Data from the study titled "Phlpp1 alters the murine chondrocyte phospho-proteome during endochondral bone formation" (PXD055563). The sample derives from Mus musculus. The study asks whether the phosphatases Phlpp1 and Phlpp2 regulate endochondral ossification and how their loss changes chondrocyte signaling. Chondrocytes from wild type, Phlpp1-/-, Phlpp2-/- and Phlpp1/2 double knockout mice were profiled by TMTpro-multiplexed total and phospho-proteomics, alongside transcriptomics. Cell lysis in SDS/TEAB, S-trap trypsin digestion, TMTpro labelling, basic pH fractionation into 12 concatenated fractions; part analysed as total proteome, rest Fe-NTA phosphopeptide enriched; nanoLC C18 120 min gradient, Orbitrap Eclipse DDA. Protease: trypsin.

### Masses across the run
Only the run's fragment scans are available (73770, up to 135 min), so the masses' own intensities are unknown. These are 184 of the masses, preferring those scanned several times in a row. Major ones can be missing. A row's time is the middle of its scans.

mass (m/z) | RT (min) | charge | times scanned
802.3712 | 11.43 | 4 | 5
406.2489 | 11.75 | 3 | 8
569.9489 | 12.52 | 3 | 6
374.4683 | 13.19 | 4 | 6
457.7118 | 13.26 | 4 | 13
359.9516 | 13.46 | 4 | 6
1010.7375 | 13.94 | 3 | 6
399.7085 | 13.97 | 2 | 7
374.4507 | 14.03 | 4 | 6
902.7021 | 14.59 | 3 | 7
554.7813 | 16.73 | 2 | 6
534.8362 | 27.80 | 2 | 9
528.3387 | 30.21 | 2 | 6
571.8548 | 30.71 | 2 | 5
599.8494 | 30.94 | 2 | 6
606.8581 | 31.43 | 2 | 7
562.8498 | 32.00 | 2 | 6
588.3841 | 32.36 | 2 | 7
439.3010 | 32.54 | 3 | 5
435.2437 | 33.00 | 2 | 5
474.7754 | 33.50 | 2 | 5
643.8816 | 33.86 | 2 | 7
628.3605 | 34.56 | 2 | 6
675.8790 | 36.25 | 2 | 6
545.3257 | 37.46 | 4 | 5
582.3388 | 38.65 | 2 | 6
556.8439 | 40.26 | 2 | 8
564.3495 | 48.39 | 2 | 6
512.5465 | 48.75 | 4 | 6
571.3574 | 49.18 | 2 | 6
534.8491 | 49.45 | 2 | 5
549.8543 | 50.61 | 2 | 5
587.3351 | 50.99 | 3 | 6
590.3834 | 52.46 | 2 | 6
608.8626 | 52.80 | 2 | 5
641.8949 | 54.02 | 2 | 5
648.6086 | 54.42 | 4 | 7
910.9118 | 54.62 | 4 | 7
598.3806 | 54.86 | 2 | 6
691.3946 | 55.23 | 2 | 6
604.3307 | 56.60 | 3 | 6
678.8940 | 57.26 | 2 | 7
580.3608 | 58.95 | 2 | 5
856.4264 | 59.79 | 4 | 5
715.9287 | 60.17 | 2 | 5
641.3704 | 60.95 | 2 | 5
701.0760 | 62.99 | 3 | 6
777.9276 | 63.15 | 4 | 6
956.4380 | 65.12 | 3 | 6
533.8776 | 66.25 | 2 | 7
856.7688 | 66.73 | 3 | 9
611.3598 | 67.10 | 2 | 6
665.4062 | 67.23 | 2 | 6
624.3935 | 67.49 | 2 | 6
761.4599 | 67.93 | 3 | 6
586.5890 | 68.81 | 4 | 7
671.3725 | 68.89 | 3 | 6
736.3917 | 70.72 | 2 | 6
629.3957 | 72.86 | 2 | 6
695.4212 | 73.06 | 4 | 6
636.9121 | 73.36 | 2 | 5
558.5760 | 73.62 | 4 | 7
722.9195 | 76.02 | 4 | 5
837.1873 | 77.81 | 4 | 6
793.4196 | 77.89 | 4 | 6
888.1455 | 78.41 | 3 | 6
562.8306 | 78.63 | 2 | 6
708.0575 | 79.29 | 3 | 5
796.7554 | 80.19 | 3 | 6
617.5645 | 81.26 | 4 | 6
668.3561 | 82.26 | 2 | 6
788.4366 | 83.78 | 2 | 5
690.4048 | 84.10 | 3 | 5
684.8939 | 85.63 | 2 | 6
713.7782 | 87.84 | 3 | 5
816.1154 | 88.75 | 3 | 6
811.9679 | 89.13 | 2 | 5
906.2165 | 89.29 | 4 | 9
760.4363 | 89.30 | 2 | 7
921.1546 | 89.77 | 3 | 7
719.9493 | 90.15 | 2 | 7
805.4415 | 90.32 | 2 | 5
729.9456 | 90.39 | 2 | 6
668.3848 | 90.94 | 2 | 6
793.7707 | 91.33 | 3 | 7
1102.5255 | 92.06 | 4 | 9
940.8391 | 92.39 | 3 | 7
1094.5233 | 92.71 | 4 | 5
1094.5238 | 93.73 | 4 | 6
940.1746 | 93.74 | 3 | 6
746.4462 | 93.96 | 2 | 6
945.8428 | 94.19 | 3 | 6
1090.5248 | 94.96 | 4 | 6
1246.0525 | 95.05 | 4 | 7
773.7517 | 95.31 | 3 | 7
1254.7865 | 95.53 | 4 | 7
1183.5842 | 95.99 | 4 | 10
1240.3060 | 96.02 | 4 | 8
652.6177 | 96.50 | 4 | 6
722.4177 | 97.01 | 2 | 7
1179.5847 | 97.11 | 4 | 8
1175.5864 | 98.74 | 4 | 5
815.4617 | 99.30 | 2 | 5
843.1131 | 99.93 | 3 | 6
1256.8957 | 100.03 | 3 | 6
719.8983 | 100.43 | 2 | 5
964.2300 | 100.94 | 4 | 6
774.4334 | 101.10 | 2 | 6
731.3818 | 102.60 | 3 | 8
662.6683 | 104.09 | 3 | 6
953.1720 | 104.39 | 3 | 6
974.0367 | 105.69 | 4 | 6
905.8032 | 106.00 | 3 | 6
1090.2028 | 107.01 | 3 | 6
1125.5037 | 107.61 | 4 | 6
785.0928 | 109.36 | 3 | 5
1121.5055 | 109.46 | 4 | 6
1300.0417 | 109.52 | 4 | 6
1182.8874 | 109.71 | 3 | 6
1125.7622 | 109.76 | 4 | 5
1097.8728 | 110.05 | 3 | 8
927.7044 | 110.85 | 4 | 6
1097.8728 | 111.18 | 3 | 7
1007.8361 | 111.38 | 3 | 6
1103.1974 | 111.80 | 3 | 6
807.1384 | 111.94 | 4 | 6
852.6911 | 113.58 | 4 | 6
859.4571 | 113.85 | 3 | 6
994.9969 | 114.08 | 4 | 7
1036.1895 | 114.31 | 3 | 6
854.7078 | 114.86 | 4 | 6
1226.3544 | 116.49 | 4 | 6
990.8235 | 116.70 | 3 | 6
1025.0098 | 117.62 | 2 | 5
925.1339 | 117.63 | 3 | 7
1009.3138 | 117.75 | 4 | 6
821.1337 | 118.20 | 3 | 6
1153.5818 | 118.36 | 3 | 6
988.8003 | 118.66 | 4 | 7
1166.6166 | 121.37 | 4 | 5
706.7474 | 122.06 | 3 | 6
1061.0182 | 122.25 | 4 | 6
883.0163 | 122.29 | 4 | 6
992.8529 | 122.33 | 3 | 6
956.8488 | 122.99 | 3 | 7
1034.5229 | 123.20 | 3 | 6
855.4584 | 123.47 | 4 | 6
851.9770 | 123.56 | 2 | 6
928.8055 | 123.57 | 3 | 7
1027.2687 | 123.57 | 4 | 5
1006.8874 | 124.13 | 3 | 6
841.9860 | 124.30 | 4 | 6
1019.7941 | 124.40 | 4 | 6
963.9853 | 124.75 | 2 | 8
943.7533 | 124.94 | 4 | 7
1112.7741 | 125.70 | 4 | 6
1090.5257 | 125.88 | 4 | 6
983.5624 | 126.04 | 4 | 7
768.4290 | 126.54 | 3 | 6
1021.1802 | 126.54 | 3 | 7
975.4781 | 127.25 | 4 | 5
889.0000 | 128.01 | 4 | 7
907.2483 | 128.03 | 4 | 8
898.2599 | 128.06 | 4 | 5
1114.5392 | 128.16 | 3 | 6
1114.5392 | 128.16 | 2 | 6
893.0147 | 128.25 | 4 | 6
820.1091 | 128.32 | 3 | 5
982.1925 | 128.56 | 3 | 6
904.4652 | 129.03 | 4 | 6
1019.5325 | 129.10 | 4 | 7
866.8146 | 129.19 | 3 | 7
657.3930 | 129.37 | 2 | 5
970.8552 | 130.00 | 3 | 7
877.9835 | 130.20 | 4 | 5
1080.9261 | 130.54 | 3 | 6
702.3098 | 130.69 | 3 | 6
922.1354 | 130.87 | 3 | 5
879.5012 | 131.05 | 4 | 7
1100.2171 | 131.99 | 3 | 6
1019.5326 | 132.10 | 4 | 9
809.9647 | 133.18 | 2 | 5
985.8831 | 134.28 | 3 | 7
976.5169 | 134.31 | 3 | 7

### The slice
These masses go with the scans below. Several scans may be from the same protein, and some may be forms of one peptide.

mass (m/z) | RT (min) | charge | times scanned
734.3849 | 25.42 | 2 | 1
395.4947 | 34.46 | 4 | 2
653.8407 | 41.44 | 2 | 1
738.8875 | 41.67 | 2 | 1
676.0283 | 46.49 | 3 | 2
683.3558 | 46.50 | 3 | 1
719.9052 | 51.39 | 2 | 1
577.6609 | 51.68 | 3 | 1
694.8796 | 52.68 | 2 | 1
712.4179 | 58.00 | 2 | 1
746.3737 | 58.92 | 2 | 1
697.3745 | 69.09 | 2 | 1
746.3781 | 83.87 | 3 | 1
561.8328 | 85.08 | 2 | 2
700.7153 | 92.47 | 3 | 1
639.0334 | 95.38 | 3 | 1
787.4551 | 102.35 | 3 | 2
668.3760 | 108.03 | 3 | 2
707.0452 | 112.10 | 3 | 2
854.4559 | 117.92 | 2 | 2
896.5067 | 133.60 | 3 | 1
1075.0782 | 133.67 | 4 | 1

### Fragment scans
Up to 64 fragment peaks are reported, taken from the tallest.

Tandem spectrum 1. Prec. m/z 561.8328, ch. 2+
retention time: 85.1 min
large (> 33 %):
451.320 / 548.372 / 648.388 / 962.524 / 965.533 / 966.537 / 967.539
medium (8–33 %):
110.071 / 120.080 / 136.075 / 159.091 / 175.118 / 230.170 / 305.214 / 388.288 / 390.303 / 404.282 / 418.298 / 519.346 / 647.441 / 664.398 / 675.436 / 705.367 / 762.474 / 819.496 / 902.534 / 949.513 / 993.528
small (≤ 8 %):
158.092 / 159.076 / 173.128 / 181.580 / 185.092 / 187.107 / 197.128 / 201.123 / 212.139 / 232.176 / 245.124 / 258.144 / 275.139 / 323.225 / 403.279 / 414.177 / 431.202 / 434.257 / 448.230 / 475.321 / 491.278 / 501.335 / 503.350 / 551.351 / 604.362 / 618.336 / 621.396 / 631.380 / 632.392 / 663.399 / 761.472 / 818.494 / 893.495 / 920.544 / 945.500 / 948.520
What each peak is: y1-NH3 = 158.092, immonium W = 159.091, y1 = 175.118, y2-NH3 = 245.124, whole tag = 305.214, a1 = 390.303, b1 = 418.298, y3-NH3 = 431.202, y3 = 448.230, y5 = 618.336, a4 = 647.441, b4 = 675.436, y6 = 705.367
Putative IDs:
* [+304.2071]-LSGLWSR 0.90
Source protein: Torsin-1A-interacting protein 2 (Tor1aip2, Q8BYU6)

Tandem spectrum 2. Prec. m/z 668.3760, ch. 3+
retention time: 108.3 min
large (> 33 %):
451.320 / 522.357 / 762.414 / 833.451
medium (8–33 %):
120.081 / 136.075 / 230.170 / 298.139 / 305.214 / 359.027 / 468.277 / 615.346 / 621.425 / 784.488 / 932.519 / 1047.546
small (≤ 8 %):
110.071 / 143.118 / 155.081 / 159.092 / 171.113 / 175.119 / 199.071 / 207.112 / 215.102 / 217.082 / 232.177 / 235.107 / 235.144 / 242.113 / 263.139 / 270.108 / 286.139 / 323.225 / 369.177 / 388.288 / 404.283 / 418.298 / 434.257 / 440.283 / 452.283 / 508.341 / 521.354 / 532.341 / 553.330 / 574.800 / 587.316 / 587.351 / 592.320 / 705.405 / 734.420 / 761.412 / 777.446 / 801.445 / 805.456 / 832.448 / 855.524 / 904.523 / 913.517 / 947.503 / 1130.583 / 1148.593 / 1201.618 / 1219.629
What each peak is: immonium F = 120.081, immonium Y = 136.075, int AV-CO = 143.118, int AV = 171.113, int DT-H2O = 199.071, int AY-CO = 207.112, int VD = 215.102, int DT = 217.082, int AY = 235.107, int YV-CO = 235.144, int YV = 263.139, int AVD = 286.139, whole tag = 305.214, a1 = 440.283, y1 = 451.320, b1 = 468.277, y2 = 522.357, a2 = 587.351, b2 = 615.346, y3 = 621.425, a3 = 734.420, b3 = 762.414, y4 = 784.488, a4 = 805.456, b4 = 833.451, y5 = 855.524, a5 = 904.523, b5 = 932.519, b6 = 1047.546, b7-H2O = 1130.583, b7 = 1148.593, b8-H2O = 1201.618, b8 = 1219.629
Putative IDs:
* [+304.2071]-YFFAVDTAYVAK[+304.2071] 0.99
Source protein: Protein YIF1A (Yif1a, Q91XB7)

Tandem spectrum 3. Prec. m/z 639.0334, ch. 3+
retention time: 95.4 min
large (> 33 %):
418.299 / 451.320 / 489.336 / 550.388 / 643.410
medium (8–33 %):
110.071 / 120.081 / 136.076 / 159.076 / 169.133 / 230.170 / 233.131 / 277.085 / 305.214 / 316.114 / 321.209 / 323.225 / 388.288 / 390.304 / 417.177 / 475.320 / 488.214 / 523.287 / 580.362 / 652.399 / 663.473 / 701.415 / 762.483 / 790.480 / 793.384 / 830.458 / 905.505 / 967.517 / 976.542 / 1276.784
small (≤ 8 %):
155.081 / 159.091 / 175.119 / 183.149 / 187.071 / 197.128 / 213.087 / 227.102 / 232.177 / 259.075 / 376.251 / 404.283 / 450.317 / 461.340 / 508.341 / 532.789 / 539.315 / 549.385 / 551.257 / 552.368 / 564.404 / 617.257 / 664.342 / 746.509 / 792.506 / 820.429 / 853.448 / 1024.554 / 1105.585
What each peak is: immonium F = 120.081, int PG = 155.081, int N[+0.9840]A-CO = 159.076, int N[+0.9840]A = 187.071, int EM[+15.9949]-H2O = 259.075, int EM[+15.9949] = 277.085, whole tag = 305.214, int N[+0.9840]AE = 316.114, a1 = 390.304, int PGFN[+0.9840] = 417.177, b1 = 418.299, y1 = 451.320, a2 = 461.340, int PGFN[+0.9840]A = 488.214, b2 = 489.336, y2 = 550.388, int PGFN[+0.9840]AE = 617.257, b4 = 643.410, y3 = 663.473, y4-CH4SO = 746.509, a5 = 762.483, b5 = 790.480, b6 = 905.505, b7 = 976.542, b8 = 1105.585
Putative IDs:
* [+304.2071]-LAPGFN[+0.9840]AEM[+15.9949]IVK[+304.2071] 0.99
Source protein: Peptidyl-prolyl cis-trans isomerase FKBP9 (Fkbp9, Q9Z247)

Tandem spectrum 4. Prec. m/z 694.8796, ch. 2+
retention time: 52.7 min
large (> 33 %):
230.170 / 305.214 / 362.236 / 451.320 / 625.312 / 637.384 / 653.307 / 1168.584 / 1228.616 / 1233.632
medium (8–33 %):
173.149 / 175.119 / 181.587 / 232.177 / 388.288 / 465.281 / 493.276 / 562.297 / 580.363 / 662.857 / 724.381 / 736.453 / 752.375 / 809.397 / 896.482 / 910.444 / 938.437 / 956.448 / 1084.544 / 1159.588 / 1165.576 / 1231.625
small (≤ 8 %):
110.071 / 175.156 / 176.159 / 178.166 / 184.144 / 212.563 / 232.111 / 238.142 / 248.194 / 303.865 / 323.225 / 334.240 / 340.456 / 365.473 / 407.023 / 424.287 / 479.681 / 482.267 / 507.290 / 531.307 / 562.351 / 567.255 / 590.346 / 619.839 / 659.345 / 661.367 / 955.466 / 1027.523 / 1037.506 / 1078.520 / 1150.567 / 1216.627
What each peak is: whole tag = 305.214, a1 = 334.240, b1 = 362.236, y1 = 451.320, a2 = 465.281, b2 = 493.276, y2-H2O = 562.351, y2 = 580.363, a3 = 625.312, y3 = 637.384, b3 = 653.307, a4 = 724.381, y4 = 736.453, b4 = 752.375, b5 = 809.397, y5 = 896.482, a6 = 910.444, b6 = 938.437, y6 = 1027.523
Putative IDs:
* [+304.2071]-GMC[+57.0215]VGEK[+304.2071] 0.99
Source protein: Peptidyl-prolyl cis-trans isomerase FKBP9 (Fkbp9, Q9Z247) (or a close relative)

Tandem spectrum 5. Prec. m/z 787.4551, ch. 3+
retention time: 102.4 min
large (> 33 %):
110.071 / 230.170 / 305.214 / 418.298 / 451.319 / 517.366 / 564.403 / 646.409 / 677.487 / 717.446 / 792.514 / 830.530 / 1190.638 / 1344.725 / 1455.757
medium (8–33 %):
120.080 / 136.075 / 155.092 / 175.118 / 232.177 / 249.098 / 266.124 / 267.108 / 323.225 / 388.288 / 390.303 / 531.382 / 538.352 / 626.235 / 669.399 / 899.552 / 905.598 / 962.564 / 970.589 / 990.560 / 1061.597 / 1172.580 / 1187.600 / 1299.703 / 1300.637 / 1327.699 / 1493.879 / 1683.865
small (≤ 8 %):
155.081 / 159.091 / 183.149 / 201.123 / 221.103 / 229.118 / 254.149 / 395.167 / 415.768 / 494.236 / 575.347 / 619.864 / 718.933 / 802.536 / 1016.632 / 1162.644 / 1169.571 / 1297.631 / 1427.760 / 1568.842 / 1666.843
What each peak is: immonium H = 110.071, int VE-CO = 201.123, int VE = 229.118, int EH-H2O = 249.098, int HQ = 266.124, int EH = 267.108, whole tag = 305.214, a1 = 390.303, int EHQ = 395.167, b1 = 418.298, y1 = 451.319, int HQIN[+0.9840] = 494.236, b2 = 517.366, y2 = 564.403, b3 = 646.409, y3 = 677.487, b4 = 717.446, y4 = 792.514, a5 = 802.536, b5 = 830.530, y5 = 905.598, a6 = 962.564, b6 = 990.560, y6-NH3 = 1016.632, b7 = 1061.597, a8 = 1162.644, b8 = 1190.638, a9 = 1299.703, b9 = 1327.699, a10 = 1427.760, b10 = 1455.757, b11 = 1568.842, b12-NH3 = 1666.843, b12 = 1683.865
Putative IDs:
* [+304.2071]-LVEALC[+57.0215]AEHQIN[+0.9840]LIK[+304.2071] 0.99
Source protein: Small ribosomal subunit protein eS12 (Rps12, P63323)

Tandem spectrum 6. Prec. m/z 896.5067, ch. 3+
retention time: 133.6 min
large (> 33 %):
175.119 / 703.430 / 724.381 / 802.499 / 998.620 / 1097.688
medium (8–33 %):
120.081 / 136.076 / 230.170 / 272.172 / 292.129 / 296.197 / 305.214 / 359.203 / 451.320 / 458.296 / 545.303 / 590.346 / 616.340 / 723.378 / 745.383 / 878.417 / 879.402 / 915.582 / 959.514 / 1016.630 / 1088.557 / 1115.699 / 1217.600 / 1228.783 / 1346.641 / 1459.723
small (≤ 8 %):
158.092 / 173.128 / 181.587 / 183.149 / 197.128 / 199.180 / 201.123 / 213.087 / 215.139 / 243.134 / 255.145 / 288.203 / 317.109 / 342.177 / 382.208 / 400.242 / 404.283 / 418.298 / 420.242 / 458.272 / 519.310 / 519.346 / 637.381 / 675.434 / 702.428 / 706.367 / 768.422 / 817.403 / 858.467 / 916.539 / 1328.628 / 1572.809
What each peak is: y1-NH3 = 158.092, int TV-CO = 173.128, y1 = 175.119, int LT-H2O = 197.128, int TV = 201.123, int LT = 215.139, int LE = 243.134, y2-NH3 = 255.145, y2 = 272.172, whole tag = 305.214, y3-NH3 = 342.177, y3 = 359.203, b1 = 420.242, y4 = 458.272, b2 = 519.310, y5 = 545.303, b3 = 590.346, y6 = 616.340, a4 = 675.434, b4 = 703.430, y7 = 745.383, b5 = 802.499, y8 = 858.467, b6 = 915.582, y9 = 959.514, b7-H2O = 998.620, b7 = 1016.630, y10 = 1088.557, b8-H2O = 1097.688, b8 = 1115.699, y11 = 1217.600, b9 = 1228.783, y12-H2O = 1328.628, y12 = 1346.641, y13 = 1459.723, y14 = 1572.809
Putative IDs:
* [+304.2071]-DVALVLTVLLEEETLEASVSPR 0.99
Source protein: Torsin-1A-interacting protein 2 (Tor1aip2, Q8BYU6)

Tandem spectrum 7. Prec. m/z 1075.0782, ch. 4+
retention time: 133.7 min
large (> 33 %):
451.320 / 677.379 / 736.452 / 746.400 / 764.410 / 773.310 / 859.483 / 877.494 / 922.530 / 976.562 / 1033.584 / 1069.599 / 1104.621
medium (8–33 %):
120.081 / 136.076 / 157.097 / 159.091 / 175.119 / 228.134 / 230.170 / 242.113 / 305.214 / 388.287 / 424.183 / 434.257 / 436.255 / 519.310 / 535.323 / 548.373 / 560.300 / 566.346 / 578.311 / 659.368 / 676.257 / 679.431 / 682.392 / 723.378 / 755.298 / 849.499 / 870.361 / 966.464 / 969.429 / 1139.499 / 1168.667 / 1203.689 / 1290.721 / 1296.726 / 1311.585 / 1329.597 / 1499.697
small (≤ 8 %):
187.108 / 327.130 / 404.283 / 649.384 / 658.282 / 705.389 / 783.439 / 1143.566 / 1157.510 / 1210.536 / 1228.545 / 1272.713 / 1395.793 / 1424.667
What each peak is: immonium F = 120.081, int VG = 157.097, immonium W = 159.091, int SV = 187.108, int VQ = 228.134, whole tag = 305.214, int PGGD = 327.130, int PPGGD = 424.183, b1 = 434.257, y1 = 451.320, b3-H2O = 560.300, y2 = 566.346, b3 = 578.311, a4 = 649.384, b4-H2O = 659.368, b4 = 677.379, y3 = 679.431, y4 = 736.452, b5-H2O = 746.400, b5 = 764.410, a6 = 849.499, b6-H2O = 859.483, b6 = 877.494, y5 = 922.530, b7 = 976.562, b8 = 1033.584, y6 = 1069.599, b9 = 1104.621, y7 = 1168.667, b10 = 1203.689, b11-H2O = 1272.713, b11 = 1290.721, y8 = 1296.726, y9 = 1395.793
Putative IDs:
* [+304.2071]-EGSVSIVGAVSPPGGDFSDPVTSATLGIVQVFWGLDK[+304.2071] 0.99
Source protein: V-type proton ATPase catalytic subunit A (Atp6v1a, P50516)

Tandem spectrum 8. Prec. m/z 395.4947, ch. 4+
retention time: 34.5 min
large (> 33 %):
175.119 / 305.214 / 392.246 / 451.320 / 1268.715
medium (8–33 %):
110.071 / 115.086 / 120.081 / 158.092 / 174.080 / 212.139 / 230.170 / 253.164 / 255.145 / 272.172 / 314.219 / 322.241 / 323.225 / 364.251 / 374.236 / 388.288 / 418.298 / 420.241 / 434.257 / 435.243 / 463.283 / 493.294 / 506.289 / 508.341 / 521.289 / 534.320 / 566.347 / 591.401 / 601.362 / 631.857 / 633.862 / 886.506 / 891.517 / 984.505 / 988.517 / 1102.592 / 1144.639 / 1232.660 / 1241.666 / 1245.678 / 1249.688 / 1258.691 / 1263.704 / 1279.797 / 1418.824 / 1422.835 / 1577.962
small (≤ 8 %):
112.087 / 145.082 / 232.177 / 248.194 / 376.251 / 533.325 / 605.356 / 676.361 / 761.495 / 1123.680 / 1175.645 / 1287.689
What each peak is: immonium R-NH3 = 112.087, y1-NH3 = 158.092, y1 = 175.119, y2-NH3 = 255.145, y2 = 272.172, whole tag = 305.214, b1 = 418.298, b2 = 533.325, y4 = 761.495, y7-NH3 = 1144.639
Putative IDs:
* [+304.2071]-IDREGK[+304.2071]PR 0.90
Source protein: Small ribosomal subunit protein eS12 (Rps12, P63323)

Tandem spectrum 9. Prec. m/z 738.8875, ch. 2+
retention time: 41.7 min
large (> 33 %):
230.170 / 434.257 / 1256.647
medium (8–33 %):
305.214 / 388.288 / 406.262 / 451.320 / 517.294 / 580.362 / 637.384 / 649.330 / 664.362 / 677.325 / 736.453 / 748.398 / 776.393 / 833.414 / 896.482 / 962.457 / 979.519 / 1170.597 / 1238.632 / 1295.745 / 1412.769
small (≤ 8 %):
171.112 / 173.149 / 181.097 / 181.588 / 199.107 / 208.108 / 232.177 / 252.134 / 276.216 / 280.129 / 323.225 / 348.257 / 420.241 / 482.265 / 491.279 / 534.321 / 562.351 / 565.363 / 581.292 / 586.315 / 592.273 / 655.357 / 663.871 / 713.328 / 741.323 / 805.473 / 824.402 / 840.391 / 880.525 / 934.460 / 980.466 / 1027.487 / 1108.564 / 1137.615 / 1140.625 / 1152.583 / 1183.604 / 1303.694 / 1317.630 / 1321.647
What each peak is: whole tag = 305.214, a1 = 406.262, b1 = 434.257, y1 = 451.320, b2-CH4SO = 517.294, y2-H2O = 562.351, y2 = 580.362, b2 = 581.292, y3 = 637.384, b3-CH4SO = 677.325, a3 = 713.328, y4 = 736.453, b3 = 741.323, b4-CH4SO = 776.393, b5-CH4SO = 833.414, b4 = 840.391, y5 = 896.482, b6-CH4SO = 962.457, y6-CH4SO = 979.519
Putative IDs:
* [+304.2071]-EM[+15.9949]C[+57.0215]VGEK[+304.2071] 0.99
Source protein: Peptidyl-prolyl cis-trans isomerase FKBP9 (Fkbp9, Q9Z247)

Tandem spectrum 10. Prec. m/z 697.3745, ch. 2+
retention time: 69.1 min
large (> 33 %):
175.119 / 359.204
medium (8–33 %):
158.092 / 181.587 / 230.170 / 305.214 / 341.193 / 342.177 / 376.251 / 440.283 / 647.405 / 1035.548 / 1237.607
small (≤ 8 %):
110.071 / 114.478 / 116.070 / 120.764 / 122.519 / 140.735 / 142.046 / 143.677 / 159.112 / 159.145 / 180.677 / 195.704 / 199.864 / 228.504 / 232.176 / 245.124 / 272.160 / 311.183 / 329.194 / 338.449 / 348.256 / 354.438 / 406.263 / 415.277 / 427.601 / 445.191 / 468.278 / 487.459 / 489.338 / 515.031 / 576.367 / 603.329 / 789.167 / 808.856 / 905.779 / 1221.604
What each peak is: y1-NH3 = 158.092, y1 = 175.119, y2-NH3 = 245.124, int LSA = 272.160, whole tag = 305.214, y3-H2O = 341.193, y3-NH3 = 342.177, a1 = 348.256, y3 = 359.204, b1 = 376.251, b2 = 489.338, b3 = 576.367, b4 = 647.405, b7 = 1035.548
Putative IDs:
* [+304.2071]-ALSALC[+57.0215]DPSR 0.98
Source protein: Lysosomal dipeptide transporter MFSD1 (Mfsd1, Q9DC37)

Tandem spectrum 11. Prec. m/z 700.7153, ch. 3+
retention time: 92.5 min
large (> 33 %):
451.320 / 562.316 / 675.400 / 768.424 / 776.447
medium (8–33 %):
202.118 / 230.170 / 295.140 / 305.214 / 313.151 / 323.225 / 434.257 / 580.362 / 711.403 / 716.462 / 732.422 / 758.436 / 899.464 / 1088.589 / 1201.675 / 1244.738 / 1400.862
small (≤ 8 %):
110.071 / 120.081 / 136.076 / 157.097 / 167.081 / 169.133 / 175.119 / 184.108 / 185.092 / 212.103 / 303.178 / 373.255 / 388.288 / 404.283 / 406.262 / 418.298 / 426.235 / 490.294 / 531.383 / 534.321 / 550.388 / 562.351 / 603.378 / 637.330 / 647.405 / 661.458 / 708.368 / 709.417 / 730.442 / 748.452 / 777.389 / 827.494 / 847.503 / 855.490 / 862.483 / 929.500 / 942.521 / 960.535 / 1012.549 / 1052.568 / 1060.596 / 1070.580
What each peak is: int PS-CO = 157.097, int PS-H2O = 167.081, int PS = 185.092, int PSQ-H2O = 295.140, whole tag = 305.214, int PSQ = 313.151, a1 = 406.262, int PSQL = 426.235, b1 = 434.257, y1 = 451.320, a2 = 534.321, b2 = 562.316, y2-H2O = 562.351, y2 = 580.362, a3 = 647.405, b3 = 675.400, y3 = 711.403, a4 = 748.452, b4-H2O = 758.436, y4 = 768.424, b4 = 776.447, b5-H2O = 855.490, y5 = 899.464, b6-H2O = 942.521, b6 = 960.535, y6 = 1012.549, a7 = 1060.596, b7-H2O = 1070.580, b7 = 1088.589, b8 = 1201.675
Putative IDs:
* [+304.2071]-EQLTPSQLMGMEK[+304.2071] 0.99
Source protein: Transcription factor A, mitochondrial (Tfam, P40630)
Looks chimeric with: [+304.2071]-GQILMPNIGYGSNK[+304.2071] (3+), giving b2 = 490.294, b3 = 603.378, y4 = 709.417, b4 = 716.462, b5 = 847.503, y6 = 929.500

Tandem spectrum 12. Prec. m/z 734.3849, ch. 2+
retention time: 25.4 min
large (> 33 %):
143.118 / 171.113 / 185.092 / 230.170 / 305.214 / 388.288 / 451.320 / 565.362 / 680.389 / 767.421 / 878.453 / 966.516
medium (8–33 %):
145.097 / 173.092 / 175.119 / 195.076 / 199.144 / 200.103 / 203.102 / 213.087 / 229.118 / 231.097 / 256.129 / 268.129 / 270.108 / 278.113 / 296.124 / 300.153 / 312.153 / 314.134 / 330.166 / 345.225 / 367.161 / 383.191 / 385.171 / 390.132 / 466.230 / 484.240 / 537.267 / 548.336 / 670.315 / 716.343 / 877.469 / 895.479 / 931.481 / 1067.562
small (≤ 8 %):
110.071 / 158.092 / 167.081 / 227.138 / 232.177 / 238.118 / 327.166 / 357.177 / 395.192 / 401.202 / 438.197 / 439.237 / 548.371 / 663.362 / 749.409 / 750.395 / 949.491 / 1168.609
What each peak is: a2 = 143.118, int TA-CO = 145.097, b2 = 171.113, int TA = 173.092, int TT-H2O = 185.092, int AQ = 200.103, int TT = 203.102, int ET-H2O = 213.087, int VE = 229.118, int ET = 231.097, b3 = 300.153, whole tag = 305.214, int VET-H2O = 312.153, int VET = 330.166, b4-H2O = 383.191, b4 = 401.202, y5-H2O^2 = 439.237, y1 = 451.320, b5-H2O = 484.240, y2-NH3 = 548.336, y2 = 565.362, y3-NH3 = 663.362, y3 = 680.389, y4-H2O = 749.409, y4-NH3 = 750.395, y4 = 767.421, y5-H2O = 877.469, y5-NH3 = 878.453, y5 = 895.479, y6-NH3 = 949.491, y6 = 966.516, y7 = 1067.562, y8 = 1168.609
Putative IDs:
* AVETTAQSDNK[+304.2071] 0.99
Source protein: V-type proton ATPase catalytic subunit A (Atp6v1a, P50516)

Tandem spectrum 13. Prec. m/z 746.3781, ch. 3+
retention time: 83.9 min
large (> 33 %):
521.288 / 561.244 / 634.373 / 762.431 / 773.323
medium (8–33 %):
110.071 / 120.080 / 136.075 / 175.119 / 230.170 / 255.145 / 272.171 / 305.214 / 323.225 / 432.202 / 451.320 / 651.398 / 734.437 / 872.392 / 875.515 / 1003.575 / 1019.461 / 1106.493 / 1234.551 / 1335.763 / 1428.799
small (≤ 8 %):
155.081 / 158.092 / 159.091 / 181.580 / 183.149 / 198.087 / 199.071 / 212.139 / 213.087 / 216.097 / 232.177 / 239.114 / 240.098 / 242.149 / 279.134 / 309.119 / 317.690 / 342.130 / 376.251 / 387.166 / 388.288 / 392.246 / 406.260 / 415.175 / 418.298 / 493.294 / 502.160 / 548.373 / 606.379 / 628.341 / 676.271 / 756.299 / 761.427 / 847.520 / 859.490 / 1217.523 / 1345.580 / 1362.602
What each peak is: immonium F = 120.080, y1-NH3 = 158.092, y1 = 175.119, int QS-H2O = 198.087, int PD = 213.087, int QS = 216.097, int LQ = 242.149, y2-NH3 = 255.145, y2 = 272.171, whole tag = 305.214, int PDE = 342.130, y6^2 = 387.166, b1 = 392.246, y3-NH3 = 415.175, y3 = 432.202, a2 = 493.294, int PDEC[+57.0215] = 502.160, b2 = 521.288, y4 = 561.244, a3 = 606.379, b3 = 634.373, y5 = 676.271, a4 = 734.437, y6-NH3 = 756.299, b4 = 762.431, y6 = 773.323, a5 = 847.520, y7 = 872.392, b5 = 875.515, b6 = 1003.575, y8 = 1019.461, y9 = 1106.493, y10-NH3 = 1217.523, y10 = 1234.551, y11-NH3 = 1345.580, y11 = 1362.602
Putative IDs:
* [+304.2071]-SELQIQQSFVPDEC[+57.0215]PR 0.99
Source protein: Peptidyl-prolyl cis-trans isomerase FKBP9 (Fkbp9, Q9Z247)

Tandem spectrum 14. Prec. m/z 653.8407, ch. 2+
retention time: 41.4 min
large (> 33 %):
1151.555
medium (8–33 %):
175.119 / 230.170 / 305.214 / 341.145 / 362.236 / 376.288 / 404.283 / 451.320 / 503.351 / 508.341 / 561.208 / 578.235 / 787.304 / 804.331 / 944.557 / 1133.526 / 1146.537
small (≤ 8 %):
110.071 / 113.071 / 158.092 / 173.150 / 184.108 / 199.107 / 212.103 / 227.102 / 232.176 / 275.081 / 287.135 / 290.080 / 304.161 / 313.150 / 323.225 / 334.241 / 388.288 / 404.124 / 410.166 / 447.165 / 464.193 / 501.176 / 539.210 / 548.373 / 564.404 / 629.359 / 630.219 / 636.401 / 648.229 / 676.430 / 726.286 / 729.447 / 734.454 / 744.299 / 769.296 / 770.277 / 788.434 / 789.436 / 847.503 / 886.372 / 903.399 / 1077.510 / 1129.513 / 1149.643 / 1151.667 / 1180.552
What each peak is: y1-NH3 = 158.092, y1 = 175.119, y2-NH3 = 287.135, y2 = 304.161, whole tag = 305.214, int PEN = 341.145, a1 = 376.288, int ENC[+57.0215] = 404.124, b1 = 404.283, y3-NH3 = 447.165, y3 = 464.193, int PENC[+57.0215] = 501.176, b2 = 503.351, y4-NH3 = 561.208, y4 = 578.235, int PENC[+57.0215]E = 630.219, b4 = 729.447, y6-NH3 = 787.304, y6 = 804.331, y7-NH3 = 886.372, y7 = 903.399
Putative IDs:
* [+304.2071]-VVPENC[+57.0215]ER 0.99
Source protein: Peptidyl-prolyl cis-trans isomerase FKBP9 (Fkbp9, Q9Z247)

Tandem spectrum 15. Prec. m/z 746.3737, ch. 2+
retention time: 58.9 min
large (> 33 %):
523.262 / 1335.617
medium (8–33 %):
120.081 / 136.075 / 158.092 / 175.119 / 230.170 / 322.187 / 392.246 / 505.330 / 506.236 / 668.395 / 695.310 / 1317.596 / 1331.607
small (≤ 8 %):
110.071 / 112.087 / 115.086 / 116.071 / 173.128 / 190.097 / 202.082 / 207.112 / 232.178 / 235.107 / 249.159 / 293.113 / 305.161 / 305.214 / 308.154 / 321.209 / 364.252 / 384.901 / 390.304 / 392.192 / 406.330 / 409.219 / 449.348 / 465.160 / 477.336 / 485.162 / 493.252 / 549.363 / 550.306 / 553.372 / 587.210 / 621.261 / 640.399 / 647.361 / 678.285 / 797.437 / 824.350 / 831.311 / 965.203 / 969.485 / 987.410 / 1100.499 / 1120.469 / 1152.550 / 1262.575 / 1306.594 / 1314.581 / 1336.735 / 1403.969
What each peak is: immonium R-NH3 = 112.087, immonium F = 120.081, immonium Y = 136.075, y1-NH3 = 158.092, y1 = 175.119, int NS = 202.082, int SF-CO = 207.112, int SF = 235.107, int YE = 293.113, y2-NH3 = 305.161, whole tag = 305.214, y2 = 322.187, a1 = 364.252, y3-NH3 = 392.192, b1 = 392.246, y3 = 409.219, int YEGD = 465.160, a2 = 477.336, b2 = 505.330, y4-NH3 = 506.236, y4 = 523.262, y5-NH3 = 621.261, a3 = 640.399, b3 = 668.395, y6-NH3 = 678.285, y6 = 695.310, b4 = 797.437, y7 = 824.350, b6 = 969.485, y8 = 987.410, y9 = 1100.499, b8-H2O = 1152.550
Putative IDs:
* [+304.2071]-SIYEGDNSFR 0.99
Source protein: RWD domain-containing protein 4 (Rwdd4, Q9CPR1)

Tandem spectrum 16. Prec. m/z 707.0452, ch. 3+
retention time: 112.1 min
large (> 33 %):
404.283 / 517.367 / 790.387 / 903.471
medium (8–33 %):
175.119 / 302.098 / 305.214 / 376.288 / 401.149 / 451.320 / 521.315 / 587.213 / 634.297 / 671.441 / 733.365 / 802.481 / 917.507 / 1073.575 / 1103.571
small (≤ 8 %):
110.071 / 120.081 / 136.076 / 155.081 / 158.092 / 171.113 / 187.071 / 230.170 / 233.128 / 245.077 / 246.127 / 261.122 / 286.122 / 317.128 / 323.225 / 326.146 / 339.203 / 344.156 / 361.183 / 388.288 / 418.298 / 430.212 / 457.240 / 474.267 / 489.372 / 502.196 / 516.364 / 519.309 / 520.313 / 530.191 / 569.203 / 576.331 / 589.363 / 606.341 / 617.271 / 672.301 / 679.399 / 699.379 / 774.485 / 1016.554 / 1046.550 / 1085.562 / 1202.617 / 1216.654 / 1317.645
What each peak is: int PG = 155.081, y1-NH3 = 158.092, int GL = 171.113, y1 = 175.119, int EG = 187.071, int DE = 245.077, int PGM = 286.122, int DEG = 302.098, whole tag = 305.214, int GVC[+57.0215] = 317.128, y3-NH3 = 344.156, y3 = 361.183, a1 = 376.288, int PGMD = 401.149, b1 = 404.283, int LGVC[+57.0215] = 430.212, y4-NH3 = 457.240, y4 = 474.267, a2 = 489.372, b2 = 517.367, int PGMDE = 530.191, int PGMDEG = 587.213, y5-NH3 = 617.271, y5 = 634.297, b4 = 671.441, y6 = 733.365, a5 = 774.485, y7 = 790.387, b5 = 802.481, y8 = 903.471, b6 = 917.507, y9 = 1016.554, b7 = 1046.550, y10 = 1073.575, b8-H2O = 1085.562, b8 = 1103.571, y11 = 1202.617, b9 = 1216.654, y12 = 1317.645
Putative IDs:
* [+304.2071]-VIPGMDEGLLGVC[+57.0215]IGER 0.99
Source protein: Peptidyl-prolyl cis-trans isomerase FKBP9 (Fkbp9, Q9Z247)

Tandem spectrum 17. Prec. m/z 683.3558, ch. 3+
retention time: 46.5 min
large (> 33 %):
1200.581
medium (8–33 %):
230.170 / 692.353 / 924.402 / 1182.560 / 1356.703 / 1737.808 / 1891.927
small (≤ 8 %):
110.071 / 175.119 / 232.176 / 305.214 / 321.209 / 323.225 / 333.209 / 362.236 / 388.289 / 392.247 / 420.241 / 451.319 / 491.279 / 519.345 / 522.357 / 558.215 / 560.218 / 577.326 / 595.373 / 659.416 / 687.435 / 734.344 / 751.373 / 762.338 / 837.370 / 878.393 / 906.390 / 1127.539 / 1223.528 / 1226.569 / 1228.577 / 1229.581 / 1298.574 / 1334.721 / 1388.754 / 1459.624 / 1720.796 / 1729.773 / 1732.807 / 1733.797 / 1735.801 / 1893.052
What each peak is: whole tag = 305.214, b1 = 392.247, y1 = 451.319, b4 = 577.326, y3 = 595.373, b5 = 692.353, y10 = 1356.703
Putative IDs:
* [+304.2071]-SGGADPSLQQGEGSK[+304.2071] plus a sodium ion in place of a proton (+21.982 Da), site not determined 0.40
Source protein: Signal recognition particle 19 kDa protein (Q8BZ07), if the peptide is right

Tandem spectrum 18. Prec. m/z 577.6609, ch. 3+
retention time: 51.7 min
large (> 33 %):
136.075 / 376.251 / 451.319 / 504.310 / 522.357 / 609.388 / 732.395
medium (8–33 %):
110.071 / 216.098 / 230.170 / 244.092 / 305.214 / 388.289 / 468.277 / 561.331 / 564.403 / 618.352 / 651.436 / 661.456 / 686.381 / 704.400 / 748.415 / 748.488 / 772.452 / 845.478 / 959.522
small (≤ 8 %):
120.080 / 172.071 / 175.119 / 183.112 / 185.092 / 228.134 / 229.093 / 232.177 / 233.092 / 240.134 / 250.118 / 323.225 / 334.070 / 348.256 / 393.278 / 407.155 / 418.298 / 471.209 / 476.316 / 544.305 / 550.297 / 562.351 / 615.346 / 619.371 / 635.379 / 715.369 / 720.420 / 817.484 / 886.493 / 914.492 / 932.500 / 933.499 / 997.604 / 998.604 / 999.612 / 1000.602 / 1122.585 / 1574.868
What each peak is: immonium Y = 136.075, int GN = 172.071, int NL = 228.134, int GGN = 229.093, whole tag = 305.214, a1 = 348.256, b1 = 376.251, y1 = 451.319, a2 = 476.316, b2 = 504.310, y2 = 522.357, b3-NH3 = 544.305, b3 = 561.331, y3 = 609.388, b4 = 618.352, a5 = 704.400, b5-NH3 = 715.369, b5 = 732.395, y4 = 772.452, a6 = 817.484, b6 = 845.478, y5 = 886.493, b7 = 959.522, b8 = 1122.585
Putative IDs:
* [+304.2071]-AQGGNLNYSAK[+304.2071] 0.99
Source protein: Lysosomal dipeptide transporter MFSD1 (Mfsd1, Q9DC37)
Looks chimeric with: [+304.2071]-LGSGEPSHPIK[+304.2071] (3+), giving b3 = 562.351, y2 = 564.403, b4 = 619.371, y3 = 661.456, b5 = 748.415, b7 = 932.500

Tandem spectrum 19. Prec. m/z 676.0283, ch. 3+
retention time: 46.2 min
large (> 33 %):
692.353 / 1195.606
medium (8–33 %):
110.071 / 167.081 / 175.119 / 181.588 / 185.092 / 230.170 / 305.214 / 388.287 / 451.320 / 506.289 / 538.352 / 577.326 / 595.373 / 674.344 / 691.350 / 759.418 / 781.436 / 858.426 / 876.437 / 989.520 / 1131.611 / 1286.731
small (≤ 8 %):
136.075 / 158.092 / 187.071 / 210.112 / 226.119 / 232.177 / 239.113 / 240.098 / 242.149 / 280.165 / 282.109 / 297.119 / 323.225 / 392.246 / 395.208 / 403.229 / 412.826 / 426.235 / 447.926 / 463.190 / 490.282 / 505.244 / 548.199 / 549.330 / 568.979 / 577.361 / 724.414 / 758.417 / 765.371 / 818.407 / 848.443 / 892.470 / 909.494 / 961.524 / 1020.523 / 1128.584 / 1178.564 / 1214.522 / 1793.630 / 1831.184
What each peak is: int PS-H2O = 167.081, int PS = 185.092, int AD = 187.071, int LQ = 242.149, whole tag = 305.214, b1 = 392.246, int PSLQ = 426.235, y1 = 451.320, b3 = 506.289, y2 = 538.352, a4 = 549.330, b4 = 577.326, y3-H2O = 577.361, y3 = 595.373, b5-H2O = 674.344, b5 = 692.353, y4 = 724.414, y5 = 781.436, a7 = 848.443, b7-H2O = 858.426, b7 = 876.437, y6-NH3 = 892.470, y6 = 909.494, a8 = 961.524, b8 = 989.520, y7-NH3 = 1020.523
Putative IDs:
* [+304.2071]-SGGADPSLQQGEGSK[+304.2071] 0.99
Source protein: Signal recognition particle 19 kDa protein (Q8BZ07)

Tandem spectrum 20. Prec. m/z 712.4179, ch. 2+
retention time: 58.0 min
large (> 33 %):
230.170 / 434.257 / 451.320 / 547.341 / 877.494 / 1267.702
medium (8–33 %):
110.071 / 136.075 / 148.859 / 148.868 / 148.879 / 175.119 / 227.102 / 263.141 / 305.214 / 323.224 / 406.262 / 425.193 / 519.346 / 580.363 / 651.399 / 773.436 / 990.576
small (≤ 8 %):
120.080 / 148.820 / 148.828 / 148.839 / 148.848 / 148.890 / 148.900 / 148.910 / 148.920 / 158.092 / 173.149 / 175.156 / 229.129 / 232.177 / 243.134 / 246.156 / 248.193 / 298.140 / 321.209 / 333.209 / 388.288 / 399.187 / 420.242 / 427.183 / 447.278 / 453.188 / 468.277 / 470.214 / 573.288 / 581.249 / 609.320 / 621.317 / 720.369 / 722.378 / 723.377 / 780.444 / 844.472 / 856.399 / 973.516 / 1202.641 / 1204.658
What each peak is: int PE = 227.102, int PEA = 298.140, whole tag = 305.214, a1 = 406.262, int PEAE = 427.183, b1 = 434.257, y1 = 451.320, a2 = 519.346, b2 = 547.341, y2 = 580.363, y3 = 651.399, b4 = 773.436, y4 = 780.444, b5 = 844.472, y5 = 877.494, b6 = 973.516, y6 = 990.576
Putative IDs:
* [+304.2071]-ELPEAEK[+304.2071] 0.99
Source protein: Transcription factor A, mitochondrial (Tfam, P40630)

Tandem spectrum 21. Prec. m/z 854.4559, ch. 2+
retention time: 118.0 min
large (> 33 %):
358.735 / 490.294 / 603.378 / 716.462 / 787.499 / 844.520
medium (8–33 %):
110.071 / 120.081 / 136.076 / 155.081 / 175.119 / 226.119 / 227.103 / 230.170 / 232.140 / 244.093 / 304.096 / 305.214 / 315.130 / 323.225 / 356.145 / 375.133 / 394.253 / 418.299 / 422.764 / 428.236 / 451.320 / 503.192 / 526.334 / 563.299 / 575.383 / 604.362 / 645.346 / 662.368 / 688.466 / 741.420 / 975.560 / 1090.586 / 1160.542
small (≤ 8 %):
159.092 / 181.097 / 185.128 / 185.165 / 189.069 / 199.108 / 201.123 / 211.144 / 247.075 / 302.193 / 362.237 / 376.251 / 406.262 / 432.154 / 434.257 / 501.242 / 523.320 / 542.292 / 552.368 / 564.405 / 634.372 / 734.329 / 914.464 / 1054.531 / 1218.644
What each peak is: int IA = 185.128, y2-H2O = 189.069, int DQ = 244.093, int MD = 247.075, int GMD = 304.096, whole tag = 305.214, int DQA = 315.130, b1 = 362.237, int MDQ = 375.133, int GMDQ = 432.154, b2 = 490.294, a3 = 575.383, b3 = 603.378, a4 = 688.466, b4 = 716.462, b5 = 787.499, b6 = 844.520, b7 = 975.560, b8 = 1090.586, b9 = 1218.644
Putative IDs:
* [+304.2071]-GQLIAGMDQALVGM 0.99
Source protein: Peptidyl-prolyl cis-trans isomerase FKBP9 (Fkbp9, Q9Z247)

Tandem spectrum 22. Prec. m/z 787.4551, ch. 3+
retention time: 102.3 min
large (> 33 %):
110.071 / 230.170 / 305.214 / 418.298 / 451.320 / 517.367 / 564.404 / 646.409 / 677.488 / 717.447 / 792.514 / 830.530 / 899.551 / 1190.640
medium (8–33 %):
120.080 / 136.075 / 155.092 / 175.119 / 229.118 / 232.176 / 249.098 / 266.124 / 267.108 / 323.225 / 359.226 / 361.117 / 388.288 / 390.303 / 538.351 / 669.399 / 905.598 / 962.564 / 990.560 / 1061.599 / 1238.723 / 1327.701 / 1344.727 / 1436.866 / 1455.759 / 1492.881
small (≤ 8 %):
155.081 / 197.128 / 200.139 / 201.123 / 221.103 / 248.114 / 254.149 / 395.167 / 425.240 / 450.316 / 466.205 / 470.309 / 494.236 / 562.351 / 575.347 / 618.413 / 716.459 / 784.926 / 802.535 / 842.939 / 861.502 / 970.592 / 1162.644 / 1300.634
The same precursor as scan 5 and at about the same time. Recurring here: scan 5's b8, b9, b10, y1, y2, y3, y4 and y5.
What each peak is: immonium H = 110.071, int VE-CO = 201.123, int VE = 229.118, int EH-H2O = 249.098, int HQ = 266.124, int EH = 267.108, whole tag = 305.214, int C[+57.0215]AE = 361.117, a1 = 390.303, int EHQ = 395.167, b1 = 418.298, y1 = 451.320, int AEHQ = 466.205, int HQIN[+0.9840] = 494.236, b2 = 517.367, y2 = 564.404, a3 = 618.413, b3 = 646.409, y3 = 677.488, b4 = 717.447, b11^2 = 784.926, y4 = 792.514, a5 = 802.535, b5 = 830.530, y5 = 905.598, a6 = 962.564, b6 = 990.560, b7 = 1061.599, a8 = 1162.644, b8 = 1190.640, b9 = 1327.701, b10 = 1455.759
Putative IDs:
* [+304.2071]-LVEALC[+57.0215]AEHQIN[+0.9840]LIK[+304.2071] 0.99
Source protein: Small ribosomal subunit protein eS12 (Rps12, P63323)

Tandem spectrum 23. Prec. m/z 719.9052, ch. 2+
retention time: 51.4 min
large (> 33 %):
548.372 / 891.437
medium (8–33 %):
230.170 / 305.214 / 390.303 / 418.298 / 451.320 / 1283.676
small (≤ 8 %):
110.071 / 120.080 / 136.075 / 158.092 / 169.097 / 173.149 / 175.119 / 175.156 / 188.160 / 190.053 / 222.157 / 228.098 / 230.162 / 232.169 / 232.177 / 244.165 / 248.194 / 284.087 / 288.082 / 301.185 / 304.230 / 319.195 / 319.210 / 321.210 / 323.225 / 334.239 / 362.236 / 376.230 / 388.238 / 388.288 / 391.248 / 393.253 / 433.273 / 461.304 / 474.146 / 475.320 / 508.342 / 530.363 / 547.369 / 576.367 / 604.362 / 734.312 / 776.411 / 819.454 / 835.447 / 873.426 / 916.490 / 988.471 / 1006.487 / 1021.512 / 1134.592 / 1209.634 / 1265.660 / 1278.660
What each peak is: int DGD = 288.082, whole tag = 305.214, a1 = 390.303, b1 = 418.298, y1 = 451.320, b2 = 475.320, y2-H2O = 530.363, y2 = 548.372, a3 = 576.367, b3 = 604.362, b5 = 776.411, y5 = 835.447, b6-H2O = 873.426, b6 = 891.437, y7 = 1021.512
Putative IDs:
* [+304.2071]-IGEDGDPK[+304.2071] 0.99
Source protein: RWD domain-containing protein 4 (Rwdd4, Q9CPR1)

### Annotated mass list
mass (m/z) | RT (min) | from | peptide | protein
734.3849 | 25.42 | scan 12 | AVETTAQSDNK[+304.2071] | Atp6v1a
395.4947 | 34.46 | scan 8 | [+304.2071]-IDREGK[+304.2071]PR | Rps12
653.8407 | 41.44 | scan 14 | [+304.2071]-VVPENC[+57.0215]ER | Fkbp9
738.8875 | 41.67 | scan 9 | [+304.2071]-EM[+15.9949]C[+57.0215]VGEK[+304.2071] | Fkbp9
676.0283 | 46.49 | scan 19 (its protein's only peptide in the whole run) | [+304.2071]-SGGADPSLQQGEGSK[+304.2071] | Signal recognition particle 19 kDa protein (Q8BZ07) (rests on one peptide)
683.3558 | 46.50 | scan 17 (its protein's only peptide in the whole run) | [+304.2071]-SGGADPSLQQGEGSK[+304.2071] + a sodium ion in place of a proton (+21.982 Da) (site open) (only a guess) | Signal recognition particle 19 kDa protein (Q8BZ07), if the peptide is right (rests on one peptide)
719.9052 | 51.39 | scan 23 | [+304.2071]-IGEDGDPK[+304.2071] | Rwdd4
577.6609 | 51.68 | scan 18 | [+304.2071]-AQGGNLNYSAK[+304.2071] | Mfsd1
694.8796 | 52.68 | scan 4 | [+304.2071]-GMC[+57.0215]VGEK[+304.2071] | Fkbp9 (or a close relative)
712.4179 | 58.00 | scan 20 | [+304.2071]-ELPEAEK[+304.2071] | Tfam
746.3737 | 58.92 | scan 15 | [+304.2071]-SIYEGDNSFR | Rwdd4
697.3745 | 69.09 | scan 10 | [+304.2071]-ALSALC[+57.0215]DPSR | Mfsd1
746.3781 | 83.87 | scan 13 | [+304.2071]-SELQIQQSFVPDEC[+57.0215]PR | Fkbp9
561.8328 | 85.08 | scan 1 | [+304.2071]-LSGLWSR | Tor1aip2
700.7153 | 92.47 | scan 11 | [+304.2071]-EQLTPSQLMGMEK[+304.2071] | Tfam
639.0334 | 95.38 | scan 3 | [+304.2071]-LAPGFN[+0.9840]AEM[+15.9949]IVK[+304.2071] | Fkbp9
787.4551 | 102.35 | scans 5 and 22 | [+304.2071]-LVEALC[+57.0215]AEHQIN[+0.9840]LIK[+304.2071] | Rps12
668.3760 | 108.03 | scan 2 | [+304.2071]-YFFAVDTAYVAK[+304.2071] | Yif1a
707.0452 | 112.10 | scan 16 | [+304.2071]-VIPGMDEGLLGVC[+57.0215]IGER | Fkbp9
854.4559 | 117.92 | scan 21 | [+304.2071]-GQLIAGMDQALVGM | Fkbp9
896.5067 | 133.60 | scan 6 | [+304.2071]-DVALVLTVLLEEETLEASVSPR | Tor1aip2
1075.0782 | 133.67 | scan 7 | [+304.2071]-EGSVSIVGAVSPPGGDFSDPVTSATLGIVQVFWGLDK[+304.2071] | Atp6v1a

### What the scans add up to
- Scans 1 and 6: 2 peptides of Torsin-1A-interacting protein 2 (Tor1aip2, Q8BYU6). These scans cover residues 423-444 and 475-481 of its 502 residues.
- Scans 3, 4, 9, 13, 14, 16 and 21: 7 peptides of Peptidyl-prolyl cis-trans isomerase FKBP9 (Fkbp9, Q9Z247). These scans cover residues 34-49, 88-101, 212-218, 266-273, 314-330, 435-441 and 528-539 of its 570 residues. 1 of the peptides could also come from a close relative.
- Scans 5, 8 and 22: 2 peptides of Small ribosomal subunit protein eS12 (Rps12, P63323). These scans cover residues 64-78 and 94-101 of its 132 residues.
- Scans 7 and 12: 2 peptides of V-type proton ATPase catalytic subunit A (Atp6v1a, P50516). These scans cover residues 401-437 and 554-564 of its 617 residues.
- Scans 10 and 18: 2 peptides of Lysosomal dipeptide transporter MFSD1 (Mfsd1, Q9DC37). These scans cover residues 28-37 and 443-453 of its 464 residues.
- Scans 11 and 20: 2 peptides of Transcription factor A, mitochondrial (Tfam, P40630). These scans cover residues 89-95 and 118-130 of its 243 residues.
- Scans 15 and 23: 2 peptides of RWD domain-containing protein 4 (Rwdd4, Q9CPR1). These scans cover residues 16-25 and 36-43 of its 188 residues.